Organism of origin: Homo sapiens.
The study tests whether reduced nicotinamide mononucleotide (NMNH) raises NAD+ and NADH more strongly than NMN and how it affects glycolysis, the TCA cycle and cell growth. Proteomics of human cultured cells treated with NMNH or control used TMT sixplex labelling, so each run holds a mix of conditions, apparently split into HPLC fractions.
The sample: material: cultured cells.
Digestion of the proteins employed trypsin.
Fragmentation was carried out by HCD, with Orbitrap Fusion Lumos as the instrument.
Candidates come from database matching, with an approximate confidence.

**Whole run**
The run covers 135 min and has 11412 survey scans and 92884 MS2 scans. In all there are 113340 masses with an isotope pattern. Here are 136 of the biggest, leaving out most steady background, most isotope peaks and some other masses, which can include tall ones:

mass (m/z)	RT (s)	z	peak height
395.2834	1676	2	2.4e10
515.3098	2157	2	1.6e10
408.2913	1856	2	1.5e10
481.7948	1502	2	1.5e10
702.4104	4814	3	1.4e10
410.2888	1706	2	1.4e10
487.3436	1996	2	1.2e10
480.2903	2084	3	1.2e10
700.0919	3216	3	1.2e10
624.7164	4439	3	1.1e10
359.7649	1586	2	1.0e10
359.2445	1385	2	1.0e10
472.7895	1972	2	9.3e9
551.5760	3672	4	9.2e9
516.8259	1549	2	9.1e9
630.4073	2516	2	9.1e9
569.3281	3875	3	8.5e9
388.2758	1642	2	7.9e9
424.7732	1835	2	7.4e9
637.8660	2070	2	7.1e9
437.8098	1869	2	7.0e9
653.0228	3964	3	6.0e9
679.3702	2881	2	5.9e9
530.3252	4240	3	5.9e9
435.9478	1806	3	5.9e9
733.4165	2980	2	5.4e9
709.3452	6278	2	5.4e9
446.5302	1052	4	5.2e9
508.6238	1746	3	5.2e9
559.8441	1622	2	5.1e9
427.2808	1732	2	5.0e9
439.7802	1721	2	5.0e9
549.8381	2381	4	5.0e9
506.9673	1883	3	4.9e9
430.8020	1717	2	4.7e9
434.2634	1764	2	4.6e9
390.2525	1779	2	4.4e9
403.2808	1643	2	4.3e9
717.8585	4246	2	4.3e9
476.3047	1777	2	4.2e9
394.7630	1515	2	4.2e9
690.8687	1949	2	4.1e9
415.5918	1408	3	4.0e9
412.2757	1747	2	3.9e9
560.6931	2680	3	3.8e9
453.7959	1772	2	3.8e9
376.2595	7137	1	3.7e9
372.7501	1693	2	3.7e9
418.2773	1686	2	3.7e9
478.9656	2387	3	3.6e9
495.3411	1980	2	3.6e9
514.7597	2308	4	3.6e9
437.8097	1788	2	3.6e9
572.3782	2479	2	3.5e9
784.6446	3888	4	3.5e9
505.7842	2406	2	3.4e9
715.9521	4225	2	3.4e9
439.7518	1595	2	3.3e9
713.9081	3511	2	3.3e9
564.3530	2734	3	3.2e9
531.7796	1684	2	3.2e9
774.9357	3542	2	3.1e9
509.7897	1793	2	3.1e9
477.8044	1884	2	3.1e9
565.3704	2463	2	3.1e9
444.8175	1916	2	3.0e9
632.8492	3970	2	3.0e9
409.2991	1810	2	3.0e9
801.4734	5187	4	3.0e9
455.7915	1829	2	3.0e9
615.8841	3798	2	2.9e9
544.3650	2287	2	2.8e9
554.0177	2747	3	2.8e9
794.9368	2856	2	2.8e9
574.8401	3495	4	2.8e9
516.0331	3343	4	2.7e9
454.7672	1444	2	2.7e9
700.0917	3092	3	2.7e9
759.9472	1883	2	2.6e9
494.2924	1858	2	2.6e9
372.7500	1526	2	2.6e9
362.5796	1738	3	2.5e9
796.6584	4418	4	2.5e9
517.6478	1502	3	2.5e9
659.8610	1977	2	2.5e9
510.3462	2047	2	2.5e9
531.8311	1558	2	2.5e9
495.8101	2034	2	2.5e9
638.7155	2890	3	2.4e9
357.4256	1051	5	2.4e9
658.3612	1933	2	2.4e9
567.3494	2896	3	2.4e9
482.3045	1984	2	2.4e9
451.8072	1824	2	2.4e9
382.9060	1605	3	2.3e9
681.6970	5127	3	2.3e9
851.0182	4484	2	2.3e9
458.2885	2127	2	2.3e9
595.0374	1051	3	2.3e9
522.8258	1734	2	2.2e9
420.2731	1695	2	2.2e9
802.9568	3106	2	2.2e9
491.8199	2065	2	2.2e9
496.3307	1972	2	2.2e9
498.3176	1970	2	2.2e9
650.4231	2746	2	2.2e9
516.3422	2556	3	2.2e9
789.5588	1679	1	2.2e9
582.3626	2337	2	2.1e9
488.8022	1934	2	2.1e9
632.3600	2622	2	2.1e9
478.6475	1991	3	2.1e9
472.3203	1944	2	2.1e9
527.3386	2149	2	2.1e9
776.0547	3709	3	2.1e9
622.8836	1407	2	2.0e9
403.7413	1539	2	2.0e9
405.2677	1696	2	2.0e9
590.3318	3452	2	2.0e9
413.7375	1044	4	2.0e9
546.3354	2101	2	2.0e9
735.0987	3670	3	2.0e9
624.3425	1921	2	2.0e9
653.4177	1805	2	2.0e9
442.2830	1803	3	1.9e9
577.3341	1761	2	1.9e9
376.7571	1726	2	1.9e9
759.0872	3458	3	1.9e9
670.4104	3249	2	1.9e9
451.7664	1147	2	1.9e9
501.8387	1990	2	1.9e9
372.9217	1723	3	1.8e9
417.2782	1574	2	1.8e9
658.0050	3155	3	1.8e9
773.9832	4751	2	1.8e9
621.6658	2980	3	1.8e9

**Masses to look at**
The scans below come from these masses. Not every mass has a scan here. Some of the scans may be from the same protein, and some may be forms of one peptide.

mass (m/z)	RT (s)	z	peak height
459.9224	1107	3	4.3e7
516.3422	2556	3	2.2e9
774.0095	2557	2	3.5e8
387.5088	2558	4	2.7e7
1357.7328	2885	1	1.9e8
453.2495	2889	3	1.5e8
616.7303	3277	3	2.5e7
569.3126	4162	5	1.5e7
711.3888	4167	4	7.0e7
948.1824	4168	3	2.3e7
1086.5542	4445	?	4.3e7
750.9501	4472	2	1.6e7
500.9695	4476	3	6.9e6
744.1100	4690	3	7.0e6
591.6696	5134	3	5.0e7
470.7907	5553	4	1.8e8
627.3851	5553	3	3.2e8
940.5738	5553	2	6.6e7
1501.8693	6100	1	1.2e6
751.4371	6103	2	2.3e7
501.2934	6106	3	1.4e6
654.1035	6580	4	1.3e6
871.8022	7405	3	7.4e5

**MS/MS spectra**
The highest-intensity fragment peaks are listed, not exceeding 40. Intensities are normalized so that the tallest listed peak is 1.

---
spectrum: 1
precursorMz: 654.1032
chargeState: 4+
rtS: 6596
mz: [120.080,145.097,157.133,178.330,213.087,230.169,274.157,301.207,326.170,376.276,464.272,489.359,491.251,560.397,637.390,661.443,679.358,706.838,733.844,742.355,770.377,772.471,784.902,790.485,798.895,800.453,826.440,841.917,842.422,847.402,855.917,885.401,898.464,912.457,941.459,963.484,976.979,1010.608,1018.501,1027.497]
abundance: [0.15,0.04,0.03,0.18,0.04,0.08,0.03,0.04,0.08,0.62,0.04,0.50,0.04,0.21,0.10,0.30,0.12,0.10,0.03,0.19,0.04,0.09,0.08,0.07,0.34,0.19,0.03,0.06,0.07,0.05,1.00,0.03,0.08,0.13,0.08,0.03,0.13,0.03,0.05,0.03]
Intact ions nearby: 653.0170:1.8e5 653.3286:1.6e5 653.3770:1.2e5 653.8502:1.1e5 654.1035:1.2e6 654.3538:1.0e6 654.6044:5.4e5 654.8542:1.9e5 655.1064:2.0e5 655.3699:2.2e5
What it could be: {"[TMT6plex]-AYTNFDAERDALNIETAIK[TMT6plex]": "very high, 99%"}
Labelled peaks:
ion	m/z
imm(F)	120.080
whole tag	230.169
b1+	301.207
y1+	376.276
b2+	464.272
y2+	489.359
y3+	560.397
y4+	661.443
b4+	679.358
b10++	706.838
b11-NH3++	733.844
b11++	742.355
y5-H2O+	772.471
y5+	790.485
b12++	798.895
b13-NH3++	847.402
b13++	855.917
b14++	912.457
b6+	941.459
b15++	976.979
b16-H2O++	1018.501
b16++	1027.497

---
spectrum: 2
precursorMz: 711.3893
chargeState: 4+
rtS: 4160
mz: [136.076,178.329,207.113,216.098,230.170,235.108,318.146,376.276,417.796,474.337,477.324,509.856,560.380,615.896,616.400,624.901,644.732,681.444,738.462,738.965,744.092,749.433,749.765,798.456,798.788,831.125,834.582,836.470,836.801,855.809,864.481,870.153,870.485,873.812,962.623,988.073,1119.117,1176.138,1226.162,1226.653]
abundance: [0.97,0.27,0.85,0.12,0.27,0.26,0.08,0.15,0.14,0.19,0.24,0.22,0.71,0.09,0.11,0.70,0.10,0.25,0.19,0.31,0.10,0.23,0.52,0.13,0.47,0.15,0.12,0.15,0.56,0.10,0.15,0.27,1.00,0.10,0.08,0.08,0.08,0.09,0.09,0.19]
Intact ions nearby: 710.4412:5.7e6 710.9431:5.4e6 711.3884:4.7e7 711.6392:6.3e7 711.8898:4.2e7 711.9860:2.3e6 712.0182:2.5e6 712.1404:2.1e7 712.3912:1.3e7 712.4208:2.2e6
What it could be: {"AYTNFDAERDALNIETAIK[TMT6plex]TK[TMT6plex]": "very high, 99%"}
Labelled peaks:
ion	m/z
imm(Y)	136.076
a2+	207.113
int(TN)	216.098
whole tag	230.170
b2+	235.108
b3-H2O+	318.146
y1+	376.276
y3++	417.796
y4++	474.337
y2+	477.324
y5++	509.856
y6++	560.380
y7-H2O++	615.896
y7-H2O++ 13C	616.400
y7++	624.901
y8++	681.444
y9++	738.462
y9++ 13C	738.965
y16+++	749.433
y16+++ 13C	749.765
y17+++	798.456
y3+	834.582
y18+++	836.470
y19+++	870.153

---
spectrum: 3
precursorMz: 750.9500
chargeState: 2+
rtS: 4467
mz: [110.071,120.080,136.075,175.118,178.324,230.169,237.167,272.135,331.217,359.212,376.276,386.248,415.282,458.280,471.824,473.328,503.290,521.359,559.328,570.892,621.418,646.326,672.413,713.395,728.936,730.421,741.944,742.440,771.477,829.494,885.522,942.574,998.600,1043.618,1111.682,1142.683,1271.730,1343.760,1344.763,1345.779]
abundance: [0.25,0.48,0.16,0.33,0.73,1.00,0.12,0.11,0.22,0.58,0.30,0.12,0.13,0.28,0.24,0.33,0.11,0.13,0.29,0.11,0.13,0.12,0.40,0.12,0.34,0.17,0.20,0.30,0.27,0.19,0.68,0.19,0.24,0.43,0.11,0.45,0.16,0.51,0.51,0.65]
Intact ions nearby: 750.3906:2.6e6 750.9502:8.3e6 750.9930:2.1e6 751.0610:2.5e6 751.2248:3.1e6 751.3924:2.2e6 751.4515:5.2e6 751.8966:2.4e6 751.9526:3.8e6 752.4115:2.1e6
What it could be: {"[TMT6plex]-EVTIVNILTNR": "very high, 99%"}
Labelled peaks:
ion	m/z
y1+	175.118
whole tag	230.169
y2-NH3+	272.135
a1+	331.217
b1+	359.212
b2+	458.280
y4+	503.290
b3+	559.328
b4+	672.413
y6-NH3+	713.395
y6+	730.421
precursor-H2O++	741.944
precursor-NH3++	742.440
b5+	771.477
y7+	829.494
b6+	885.522
y8+	942.574
b7+	998.600
y9+	1043.618
b8+	1111.682
y10+	1142.683

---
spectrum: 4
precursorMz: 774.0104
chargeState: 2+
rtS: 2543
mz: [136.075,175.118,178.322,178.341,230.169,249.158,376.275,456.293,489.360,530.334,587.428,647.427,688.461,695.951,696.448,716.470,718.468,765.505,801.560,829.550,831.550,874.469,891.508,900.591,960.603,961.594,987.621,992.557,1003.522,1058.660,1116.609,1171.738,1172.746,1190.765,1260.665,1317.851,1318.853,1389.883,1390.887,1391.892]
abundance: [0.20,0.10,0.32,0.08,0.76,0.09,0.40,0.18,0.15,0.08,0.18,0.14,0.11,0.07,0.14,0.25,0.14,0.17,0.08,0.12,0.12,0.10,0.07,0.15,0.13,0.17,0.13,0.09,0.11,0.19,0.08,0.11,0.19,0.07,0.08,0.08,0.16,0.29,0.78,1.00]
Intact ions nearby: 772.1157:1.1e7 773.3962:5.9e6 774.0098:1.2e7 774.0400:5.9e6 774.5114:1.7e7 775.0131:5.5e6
What it could be: {"[TMT6plex]-K[TMT6plex]ELASALK[TMT6plex]": "very high, 99%"}
Labelled peaks:
ion	m/z
whole tag	230.169
y1+	376.275
y2+	489.360
b1+	587.428
y4+	647.427
b2+	716.470
y5+	718.468
precursor-NH3++	765.505
a3+	801.560
b3+	829.550
y6+	831.550
b4+	900.591
y7+	960.603
b5+	987.621
b6+	1058.660
b7+	1171.738

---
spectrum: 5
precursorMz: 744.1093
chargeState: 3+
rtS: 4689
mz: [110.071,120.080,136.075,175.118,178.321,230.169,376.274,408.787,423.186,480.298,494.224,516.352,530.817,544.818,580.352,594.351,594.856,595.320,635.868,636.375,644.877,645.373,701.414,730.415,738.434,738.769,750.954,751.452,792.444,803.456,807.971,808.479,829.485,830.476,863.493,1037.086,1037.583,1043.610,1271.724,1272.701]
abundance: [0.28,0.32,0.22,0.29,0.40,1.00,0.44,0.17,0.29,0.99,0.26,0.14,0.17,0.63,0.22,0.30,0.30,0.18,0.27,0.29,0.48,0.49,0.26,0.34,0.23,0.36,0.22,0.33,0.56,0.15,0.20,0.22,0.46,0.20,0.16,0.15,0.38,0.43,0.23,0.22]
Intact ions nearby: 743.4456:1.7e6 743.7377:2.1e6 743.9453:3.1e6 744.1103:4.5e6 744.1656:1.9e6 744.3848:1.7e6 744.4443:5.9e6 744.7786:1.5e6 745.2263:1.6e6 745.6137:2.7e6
Against scan 3, this peptide measures about 729.42 Da heavier. The peaks in common include scan 3's y1+, y6+, y7+ and y9+.
What it could be: {"[TMT6plex]-TK[TMT6plex]GVDEVTIVNILTNR": "very high, 99%"}
Labelled peaks:
ion	m/z
y1+	175.118
whole tag	230.169
b5++	480.298
b6++	544.818
b7++	594.351
b7++ 13C	594.856
b8-H2O++	635.868
b8-H2O++ 13C	636.375
b8++	644.877
b8++ 13C	645.373
b9++	701.414
y6+	730.415
precursor-NH3+++	738.434
precursor-NH3+++ 13C	738.769
b10++	750.954
b10++ 13C	751.452
b11++	807.971
b11++ 13C	808.479
y7+	829.485
y9+	1043.610
y11+	1271.724

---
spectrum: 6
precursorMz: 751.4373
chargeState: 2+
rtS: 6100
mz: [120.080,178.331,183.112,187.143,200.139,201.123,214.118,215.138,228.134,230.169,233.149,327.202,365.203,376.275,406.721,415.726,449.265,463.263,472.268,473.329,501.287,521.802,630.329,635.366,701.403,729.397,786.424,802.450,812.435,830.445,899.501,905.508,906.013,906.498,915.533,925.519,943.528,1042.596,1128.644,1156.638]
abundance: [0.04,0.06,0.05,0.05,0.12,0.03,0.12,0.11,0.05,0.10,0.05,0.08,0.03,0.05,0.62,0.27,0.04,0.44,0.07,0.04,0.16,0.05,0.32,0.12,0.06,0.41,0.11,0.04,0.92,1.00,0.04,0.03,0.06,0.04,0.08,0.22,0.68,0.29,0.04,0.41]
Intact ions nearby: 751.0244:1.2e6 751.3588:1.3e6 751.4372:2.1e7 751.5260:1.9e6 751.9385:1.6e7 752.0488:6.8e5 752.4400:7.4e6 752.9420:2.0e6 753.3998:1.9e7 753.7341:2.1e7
What it could be: {"[TMT6plex]-GVDEVTIVNILT": "very high, 99%"}
Labelled peaks:
ion	m/z
int(VT-H2O)	183.112
int(NI-CO)	200.139
int(VT)	201.123
int(VN)	214.118
y2-H2O+	215.138
int(NI)	228.134
whole tag	230.169
y2+	233.149
int(IVN)	327.202
b3+	501.287
b4+	630.329
a5+	701.403
b5+	729.397
a6+	802.450
b6-H2O+	812.435
b6+	830.445
a7+	915.533
b7-H2O+	925.519
b7+	943.528
b8+	1042.596
a9+	1128.644
b9+	1156.638

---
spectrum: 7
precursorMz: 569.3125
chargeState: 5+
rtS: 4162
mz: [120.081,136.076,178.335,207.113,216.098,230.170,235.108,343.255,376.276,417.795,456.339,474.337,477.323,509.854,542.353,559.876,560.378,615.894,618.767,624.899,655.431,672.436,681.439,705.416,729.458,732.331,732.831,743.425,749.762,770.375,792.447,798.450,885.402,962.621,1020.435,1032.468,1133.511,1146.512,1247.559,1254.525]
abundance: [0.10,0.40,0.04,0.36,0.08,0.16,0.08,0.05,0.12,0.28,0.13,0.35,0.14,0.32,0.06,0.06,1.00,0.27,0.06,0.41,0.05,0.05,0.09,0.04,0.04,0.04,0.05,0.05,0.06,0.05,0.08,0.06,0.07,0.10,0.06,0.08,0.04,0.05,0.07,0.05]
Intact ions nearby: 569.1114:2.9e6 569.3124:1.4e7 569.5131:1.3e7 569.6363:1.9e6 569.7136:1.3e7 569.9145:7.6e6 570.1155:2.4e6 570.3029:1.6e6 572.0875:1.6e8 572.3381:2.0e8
The same neutral mass as scan 2, at another charge and at about the same time. Shared peaks include scan 2's y2+, y3++, y4++, y5++, y6++, y7++, y8++ and y17+++.
What it could be: {"AYTNFDAERDALNIETAIK[TMT6plex]TK[TMT6plex]": "very high, 99%"}
Labelled peaks:
ion	m/z
imm(F)	120.081
imm(Y)	136.076
a2+	207.113
int(TN)	216.098
whole tag	230.170
b2+	235.108
y1+	376.276
y3++	417.795
y4++	474.337
y2+	477.323
y5++	509.854
y6++	560.378
y7-H2O++	615.894
b11-H2O++	618.767
y7++	624.899
y8-H2O++	672.436
y8++	681.439
y9-H2O++	729.458
b13-H2O++	732.331
b13-H2O++ 13C	732.831
y17+++	798.450

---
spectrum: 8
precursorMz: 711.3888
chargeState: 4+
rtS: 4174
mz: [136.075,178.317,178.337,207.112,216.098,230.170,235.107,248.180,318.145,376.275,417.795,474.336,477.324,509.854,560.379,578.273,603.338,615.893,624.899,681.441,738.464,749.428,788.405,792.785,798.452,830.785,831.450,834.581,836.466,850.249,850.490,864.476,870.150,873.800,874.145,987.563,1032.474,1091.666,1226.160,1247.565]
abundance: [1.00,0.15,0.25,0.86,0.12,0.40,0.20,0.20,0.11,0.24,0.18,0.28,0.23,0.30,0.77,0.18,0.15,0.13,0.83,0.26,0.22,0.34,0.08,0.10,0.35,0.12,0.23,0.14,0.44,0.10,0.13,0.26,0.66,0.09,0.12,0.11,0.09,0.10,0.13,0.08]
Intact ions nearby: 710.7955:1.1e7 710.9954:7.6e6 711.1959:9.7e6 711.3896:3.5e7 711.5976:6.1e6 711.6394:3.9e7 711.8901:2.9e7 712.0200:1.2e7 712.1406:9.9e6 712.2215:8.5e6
The same neutral mass as scan 7, at another charge and at about the same time. Shared peaks include that scan's y2+, y3++, y4++, y5++, y6++, y7++, y8++ and y17+++.
What it could be: {"AYTNFDAERDALNIETAIK[TMT6plex]TK[TMT6plex]": "very high, 99%"}
Labelled peaks:
ion	m/z
imm(Y)	136.075
a2+	207.112
int(TN)	216.098
whole tag	230.170
b2+	235.107
b3-H2O+	318.145
y1+	376.275
y3++	417.795
y4++	474.336
y2+	477.324
y5++	509.854
y6++	560.379
y7-H2O++	615.893
y7++	624.899
y8++	681.441
y9++	738.464
y16+++	749.428
y17+++	798.452
y3+	834.581
y18+++	836.466
y19+++	870.150

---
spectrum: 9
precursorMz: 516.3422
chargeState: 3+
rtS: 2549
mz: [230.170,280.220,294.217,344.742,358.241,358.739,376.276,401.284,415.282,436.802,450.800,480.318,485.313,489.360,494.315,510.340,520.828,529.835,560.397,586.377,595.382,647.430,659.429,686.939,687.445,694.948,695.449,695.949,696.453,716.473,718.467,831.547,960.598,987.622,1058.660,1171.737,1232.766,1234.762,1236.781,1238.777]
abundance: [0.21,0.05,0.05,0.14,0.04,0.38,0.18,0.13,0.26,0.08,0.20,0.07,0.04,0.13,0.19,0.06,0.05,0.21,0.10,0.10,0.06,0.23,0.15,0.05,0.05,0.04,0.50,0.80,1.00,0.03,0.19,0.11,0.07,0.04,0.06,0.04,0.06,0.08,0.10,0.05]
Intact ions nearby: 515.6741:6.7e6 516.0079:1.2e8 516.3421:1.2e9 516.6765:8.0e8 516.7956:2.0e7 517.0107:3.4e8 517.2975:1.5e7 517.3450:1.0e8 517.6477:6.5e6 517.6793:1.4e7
The same neutral mass as scan 4, at another charge and at about the same time. Recurring here: that scan's b6+, b7+, y1+, y2+, y4+, y5+, y6+ and y7+.
What it could be: {"[TMT6plex]-K[TMT6plex]ELASALK[TMT6plex]": "very high, 99%"}
Labelled peaks:
ion	m/z
whole tag	230.170
b1++	294.217
b2++	358.739
y1+	376.276
b3++	415.282
b4++	450.800
b5-H2O++	485.313
y2+	489.360
b5++	494.315
precursor-H2O+++	510.340
b6-H2O++	520.828
b6++	529.835
y3+	560.397
b7++	586.377
y4+	647.430
b2+	716.473
y5+	718.467
y6+	831.547
y7+	960.598
b5+	987.622
b6+	1058.660
b7+	1171.737

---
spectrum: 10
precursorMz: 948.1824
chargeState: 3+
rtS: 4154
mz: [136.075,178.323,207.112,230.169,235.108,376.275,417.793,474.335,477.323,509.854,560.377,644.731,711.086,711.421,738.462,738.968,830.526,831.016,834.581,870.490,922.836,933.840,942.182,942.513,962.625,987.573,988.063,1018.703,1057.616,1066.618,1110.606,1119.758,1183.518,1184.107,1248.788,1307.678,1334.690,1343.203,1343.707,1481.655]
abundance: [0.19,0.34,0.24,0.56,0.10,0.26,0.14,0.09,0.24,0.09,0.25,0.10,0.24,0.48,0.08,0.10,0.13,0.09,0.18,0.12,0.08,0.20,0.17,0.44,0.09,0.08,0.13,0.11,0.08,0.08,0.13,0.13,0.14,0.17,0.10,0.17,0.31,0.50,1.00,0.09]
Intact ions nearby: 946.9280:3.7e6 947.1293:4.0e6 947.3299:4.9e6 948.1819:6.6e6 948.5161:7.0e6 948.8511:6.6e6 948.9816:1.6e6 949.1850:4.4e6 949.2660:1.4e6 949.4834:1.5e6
The same neutral mass as scan 8, in a different charge state and at about the same time. Shared peaks include scan 8's y1+, y2+, y3+, y3++, y4++, y5++, y6++ and y9++.
What it could be: {"AYTNFDAERDALNIETAIK[TMT6plex]TK[TMT6plex]": "very high, 99%"}
Labelled peaks:
ion	m/z
imm(Y)	136.075
a2+	207.112
whole tag	230.169
b2+	235.108
y1+	376.275
y3++	417.793
y4++	474.335
y2+	477.323
y5++	509.854
y6++	560.377
y9++	738.462
y9++ 13C	738.968
y11++	830.526
y3+	834.581
precursor-H2O+++	942.182
precursor-NH3+++	942.513
y5+	1018.703
y15-NH3++	1057.616
y6+	1119.758
y7+	1248.788
b13+	1481.655

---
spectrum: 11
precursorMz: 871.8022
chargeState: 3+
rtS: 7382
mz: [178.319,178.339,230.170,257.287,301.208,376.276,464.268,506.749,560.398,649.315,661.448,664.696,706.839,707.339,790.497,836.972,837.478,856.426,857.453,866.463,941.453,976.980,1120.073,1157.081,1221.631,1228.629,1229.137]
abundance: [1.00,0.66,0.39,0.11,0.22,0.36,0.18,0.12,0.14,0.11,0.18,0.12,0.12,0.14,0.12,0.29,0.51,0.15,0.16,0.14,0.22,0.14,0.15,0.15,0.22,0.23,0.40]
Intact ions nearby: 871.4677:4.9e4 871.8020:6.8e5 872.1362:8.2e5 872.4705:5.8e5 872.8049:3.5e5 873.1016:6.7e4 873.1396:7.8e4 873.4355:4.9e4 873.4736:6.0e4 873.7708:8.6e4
Same neutral mass as scan 1, in a different charge state, but 13 min later. The peaks in common include that scan's b2+, b6+, b10++, b15++, y1+, y3+, y4+ and y5+.
What it could be: {"[TMT6plex]-AYTNFDAERDALNIETAIK[TMT6plex]": "very high, 99%"}
Labelled peaks:
ion	m/z
whole tag	230.170
b1+	301.208
y1+	376.276
b2+	464.268
y3+	560.398
b9++	649.315
y4+	661.448
b10++	706.839
b10++ 13C	707.339
y5+	790.497
y13++	836.972
y13++ 13C	837.478
b6+	941.453
b15++	976.980
y18++	1157.081

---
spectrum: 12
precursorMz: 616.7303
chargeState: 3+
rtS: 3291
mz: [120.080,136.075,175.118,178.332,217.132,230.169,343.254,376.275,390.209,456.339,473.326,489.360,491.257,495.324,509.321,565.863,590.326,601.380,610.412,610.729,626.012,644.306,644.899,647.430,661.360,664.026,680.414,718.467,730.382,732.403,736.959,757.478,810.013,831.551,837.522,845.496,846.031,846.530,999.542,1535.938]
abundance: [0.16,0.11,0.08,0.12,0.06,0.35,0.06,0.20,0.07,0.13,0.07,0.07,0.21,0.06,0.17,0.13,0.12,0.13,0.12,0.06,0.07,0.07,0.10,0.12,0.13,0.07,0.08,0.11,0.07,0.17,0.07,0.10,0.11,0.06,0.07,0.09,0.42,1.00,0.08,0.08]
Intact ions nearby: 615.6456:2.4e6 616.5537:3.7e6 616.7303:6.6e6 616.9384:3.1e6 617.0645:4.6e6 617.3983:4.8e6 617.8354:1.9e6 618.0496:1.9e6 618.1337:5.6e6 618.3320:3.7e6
Compared with scan 4, this peptide measures about 301.16 Da heavier. Shared peaks include that scan's y1+, y2+, y4+, y5+ and y6+.
What it could be: {"[TMT6plex]-TK[Lactyl]K[TMT6plex]ELASALK[TMT6plex]": "moderate, 65%"}
Labelled peaks:
ion	m/z
whole tag	230.169
y1+	376.275
y2+	489.360
b4++	509.321
b5++	565.863
b6++	601.380
precursor-H2O+++	610.729
b7++	644.899
y4+	647.430
b8++	680.414
y5+	718.467
b9++	736.959
y6+	831.551

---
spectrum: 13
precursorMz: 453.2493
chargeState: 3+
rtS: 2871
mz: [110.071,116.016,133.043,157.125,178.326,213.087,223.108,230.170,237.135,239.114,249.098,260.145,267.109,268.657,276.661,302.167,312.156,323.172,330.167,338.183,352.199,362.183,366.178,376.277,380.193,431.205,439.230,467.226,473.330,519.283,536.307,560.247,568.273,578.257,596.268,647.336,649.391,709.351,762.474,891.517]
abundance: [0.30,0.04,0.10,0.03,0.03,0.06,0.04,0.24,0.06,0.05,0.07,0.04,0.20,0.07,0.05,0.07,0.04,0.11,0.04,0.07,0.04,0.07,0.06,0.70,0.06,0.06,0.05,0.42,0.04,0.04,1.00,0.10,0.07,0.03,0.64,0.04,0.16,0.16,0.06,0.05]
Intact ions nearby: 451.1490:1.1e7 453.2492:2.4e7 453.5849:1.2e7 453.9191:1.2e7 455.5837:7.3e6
What it could be: {"[Acetyl]-STVHEILC[Carbamidomethyl]K[TMT6plex]": "very high, 99%"}
Labelled peaks:
ion	m/z
imm(H)	110.071
imm(C(cam))	133.043
b2-H2O+	213.087
whole tag	230.170
int(VH)	237.135
int(HE-CO)	239.114
int(HE-H2O)	249.098
y2-NH3++	260.145
int(HE)	267.109
y2++	268.657
b3-H2O+	312.156
b3+	330.167
int(TVH)	338.183
int(HEI-H2O)	362.183
int(VHE)	366.178
y1+	376.277
int(HEI)	380.193
a4+	439.230
b4+	467.226
y2-NH3+	519.283
y2+	536.307
a5+	568.273
b5-H2O+	578.257
b5+	596.268
y3+	649.391
b6+	709.351
y4+	762.474
y5+	891.517

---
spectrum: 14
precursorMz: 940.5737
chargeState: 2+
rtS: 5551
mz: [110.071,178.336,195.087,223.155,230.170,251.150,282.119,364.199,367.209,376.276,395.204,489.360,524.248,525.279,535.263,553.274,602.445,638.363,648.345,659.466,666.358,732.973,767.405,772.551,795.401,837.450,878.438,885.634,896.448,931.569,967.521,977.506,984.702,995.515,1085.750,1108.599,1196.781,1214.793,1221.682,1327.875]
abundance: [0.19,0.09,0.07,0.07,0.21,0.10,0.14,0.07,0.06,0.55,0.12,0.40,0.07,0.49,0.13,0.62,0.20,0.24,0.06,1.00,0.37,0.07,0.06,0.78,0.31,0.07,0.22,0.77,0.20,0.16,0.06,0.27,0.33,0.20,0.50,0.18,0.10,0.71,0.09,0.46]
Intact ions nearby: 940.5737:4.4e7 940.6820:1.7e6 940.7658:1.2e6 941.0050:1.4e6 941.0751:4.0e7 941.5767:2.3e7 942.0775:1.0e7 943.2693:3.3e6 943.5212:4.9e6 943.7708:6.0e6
What it could be: {"SALSGHLETVILGLLK[TMT6plex]": "very high, 99%"}
Labelled peaks:
ion	m/z
imm(H)	110.071
int(GH)	195.087
int(HL-CO)	223.155
whole tag	230.170
int(HL)	251.150
int(SGH)	282.119
y1+	376.276
int(LSGH)	395.204
y2+	489.360
a6+	525.279
b6-H2O+	535.263
b6+	553.274
y3+	602.445
a7+	638.363
b7-H2O+	648.345
y4+	659.466
b7+	666.358
y11++	732.973
a8+	767.405
y5+	772.551
b8+	795.401
b9-H2O+	878.438
y6+	885.634
b9+	896.448
precursor-H2O++	931.569
a10+	967.521
b10-H2O+	977.506
y7+	984.702
b10+	995.515
y8+	1085.750
b11+	1108.599
y9-H2O+	1196.781
y9+	1214.793
b12+	1221.682
y10+	1327.875

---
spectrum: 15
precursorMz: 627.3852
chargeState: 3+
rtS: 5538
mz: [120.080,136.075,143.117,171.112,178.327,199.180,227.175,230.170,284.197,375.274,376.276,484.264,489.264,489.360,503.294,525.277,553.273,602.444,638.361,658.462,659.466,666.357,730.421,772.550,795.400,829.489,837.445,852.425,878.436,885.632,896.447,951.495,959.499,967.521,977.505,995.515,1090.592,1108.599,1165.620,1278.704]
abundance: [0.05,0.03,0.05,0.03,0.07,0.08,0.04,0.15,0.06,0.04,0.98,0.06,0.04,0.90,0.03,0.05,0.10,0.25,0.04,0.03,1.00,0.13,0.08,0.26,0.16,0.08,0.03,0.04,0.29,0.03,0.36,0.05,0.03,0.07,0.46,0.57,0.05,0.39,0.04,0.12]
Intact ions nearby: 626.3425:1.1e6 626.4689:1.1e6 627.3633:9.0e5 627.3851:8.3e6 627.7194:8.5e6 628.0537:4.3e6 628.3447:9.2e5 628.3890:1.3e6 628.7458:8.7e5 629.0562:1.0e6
The same neutral mass as scan 14, at another charge and at about the same time. Shared peaks include scan 14's b10+, b11+, y1+, y2+, y3+, y4+, y5+ and y6+.
What it could be: {"SALSGHLETVILGLLK[TMT6plex]": "very high, 99%"}
Labelled peaks:
ion	m/z
int(LG-CO)	143.117
int(LG)	171.112
int(IL-CO)	199.180
int(IL)	227.175
whole tag	230.170
int(ILG)	284.197
y1+	376.276
y2+	489.360
a6+	525.277
b6+	553.273
y3+	602.444
a7+	638.361
y4+	659.466
b7+	666.357
y5+	772.550
b8+	795.400
b9-H2O+	878.436
y6+	885.632
b9+	896.447
a10+	967.521
b10-H2O+	977.505
b10+	995.515
b11-H2O+	1090.592
b11+	1108.599
b13+	1278.704

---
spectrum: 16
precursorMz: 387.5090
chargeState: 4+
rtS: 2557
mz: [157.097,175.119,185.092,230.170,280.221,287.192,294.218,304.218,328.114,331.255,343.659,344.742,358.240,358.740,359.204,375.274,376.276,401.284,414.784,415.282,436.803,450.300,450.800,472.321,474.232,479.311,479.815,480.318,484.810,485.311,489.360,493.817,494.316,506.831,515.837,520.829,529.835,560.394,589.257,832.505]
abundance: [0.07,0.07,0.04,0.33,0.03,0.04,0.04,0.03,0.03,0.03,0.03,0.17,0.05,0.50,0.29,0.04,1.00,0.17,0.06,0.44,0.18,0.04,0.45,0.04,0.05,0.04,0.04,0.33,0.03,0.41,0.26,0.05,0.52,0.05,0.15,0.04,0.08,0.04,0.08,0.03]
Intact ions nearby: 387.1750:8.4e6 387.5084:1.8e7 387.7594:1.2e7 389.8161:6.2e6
The same neutral mass as scan 9, at another charge and at about the same time. Shared peaks include that scan's b2++, b3++, b4++, b5++, b6++, y1+, y2+ and y3+.
What it could be: {"[TMT6plex]-K[TMT6plex]ELASALK[TMT6plex]": "very high, 99%"}
Labelled peaks:
ion	m/z
whole tag	230.170
b1++	294.218
b2++	358.740
y1+	376.276
b3++	415.282
b4++	450.800
b5-H2O++	485.311
y2+	489.360
b5++	494.316
b6-H2O++	520.829
b6++	529.835
y3+	560.394

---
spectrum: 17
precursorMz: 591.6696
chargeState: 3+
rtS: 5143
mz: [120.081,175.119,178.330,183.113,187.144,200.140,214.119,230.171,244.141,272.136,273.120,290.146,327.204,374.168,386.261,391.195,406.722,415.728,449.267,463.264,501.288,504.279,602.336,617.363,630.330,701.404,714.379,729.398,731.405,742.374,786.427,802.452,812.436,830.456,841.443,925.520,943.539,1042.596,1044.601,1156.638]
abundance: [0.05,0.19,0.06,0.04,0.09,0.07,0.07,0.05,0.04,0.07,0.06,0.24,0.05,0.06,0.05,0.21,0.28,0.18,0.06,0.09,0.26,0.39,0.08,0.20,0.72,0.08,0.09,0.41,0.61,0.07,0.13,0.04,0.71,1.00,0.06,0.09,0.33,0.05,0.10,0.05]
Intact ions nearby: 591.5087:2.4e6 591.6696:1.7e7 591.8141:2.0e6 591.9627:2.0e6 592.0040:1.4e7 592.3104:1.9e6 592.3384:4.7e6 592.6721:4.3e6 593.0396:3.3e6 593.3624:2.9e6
Relative to scan 6, this peptide measures about 271.13 Da heavier. Shared peaks include scan 6's b3+, b4+, b5+, b7+, b8+ and b9+. Shifted by that mass: that scan's y2+ to 504.279 (y4+ here).
What it could be: {"[TMT6plex]-GVDEVTIVNILTN[Deamidated]R": "very high, 99%"}
Labelled peaks:
ion	m/z
y1+	175.119
int(VN)	214.119
whole tag	230.171
y2-H2O+	272.136
y2-NH3+	273.120
y2+	290.146
int(IVN)	327.204
y3-NH3+	374.168
b2+	386.261
y3+	391.195
b3+	501.288
y4+	504.279
a4+	602.336
y5+	617.363
b4+	630.330
a5+	701.404
y6-NH3+	714.379
b5+	729.398
y6+	731.405
b6-H2O+	812.436
b7-H2O+	925.520
b7+	943.539
b8+	1042.596
y9+	1044.601
b9+	1156.638

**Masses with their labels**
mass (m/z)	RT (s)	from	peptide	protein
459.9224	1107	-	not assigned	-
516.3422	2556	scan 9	[TMT6plex]-K[TMT6plex]ELASALK[TMT6plex]	ANXA2 (or a close relative)
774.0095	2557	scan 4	[TMT6plex]-K[TMT6plex]ELASALK[TMT6plex]	ANXA2 (or a close relative)
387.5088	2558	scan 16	[TMT6plex]-K[TMT6plex]ELASALK[TMT6plex]	ANXA2 (or a close relative)
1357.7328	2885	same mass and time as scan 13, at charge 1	[Acetyl]-STVHEILC[Carbamidomethyl]K[TMT6plex]	ANXA2 (or a close relative)
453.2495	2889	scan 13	[Acetyl]-STVHEILC[Carbamidomethyl]K[TMT6plex]	ANXA2 (or a close relative)
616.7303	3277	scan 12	[TMT6plex]-TK[Lactyl]K[TMT6plex]ELASALK[TMT6plex] (uncertain)	ANXA2 (or a close relative), if the peptide is right
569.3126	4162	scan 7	AYTNFDAERDALNIETAIK[TMT6plex]TK[TMT6plex]	ANXA2 (or a close relative)
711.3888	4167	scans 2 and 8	AYTNFDAERDALNIETAIK[TMT6plex]TK[TMT6plex]	ANXA2 (or a close relative)
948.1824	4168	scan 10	AYTNFDAERDALNIETAIK[TMT6plex]TK[TMT6plex]	ANXA2 (or a close relative)
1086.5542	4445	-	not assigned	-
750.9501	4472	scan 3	[TMT6plex]-EVTIVNILTNR	ANXA2
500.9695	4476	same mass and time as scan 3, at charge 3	[TMT6plex]-EVTIVNILTNR	ANXA2
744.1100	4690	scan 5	[TMT6plex]-TK[TMT6plex]GVDEVTIVNILTNR	ANXA2
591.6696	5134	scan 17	[TMT6plex]-GVDEVTIVNILTN[Deamidated]R	ANXA2
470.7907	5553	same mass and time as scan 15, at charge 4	SALSGHLETVILGLLK[TMT6plex]	ANXA2 (or a close relative)
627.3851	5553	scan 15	SALSGHLETVILGLLK[TMT6plex]	ANXA2 (or a close relative)
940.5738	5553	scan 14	SALSGHLETVILGLLK[TMT6plex]	ANXA2 (or a close relative)
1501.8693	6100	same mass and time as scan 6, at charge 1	[TMT6plex]-GVDEVTIVNILT	ANXA2
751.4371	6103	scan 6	[TMT6plex]-GVDEVTIVNILT	ANXA2
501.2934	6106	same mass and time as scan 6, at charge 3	[TMT6plex]-GVDEVTIVNILT	ANXA2
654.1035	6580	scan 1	[TMT6plex]-AYTNFDAERDALNIETAIK[TMT6plex]	ANXA2 (or a close relative)
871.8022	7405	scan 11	[TMT6plex]-AYTNFDAERDALNIETAIK[TMT6plex]	ANXA2 (or a close relative)

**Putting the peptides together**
- Scans 1, 2, 3, 4, 5, 6, 7, 8, 9, 10, 11, 13, 14, 15, 16 and 17: 9 peptides of Annexin A2 (ANXA2, P07355). These scans cover residues 2-10, 29-63 and 81-104 of its 339 residues. 5 of the peptides could also come from a close relative. Scan 12 may belong here too.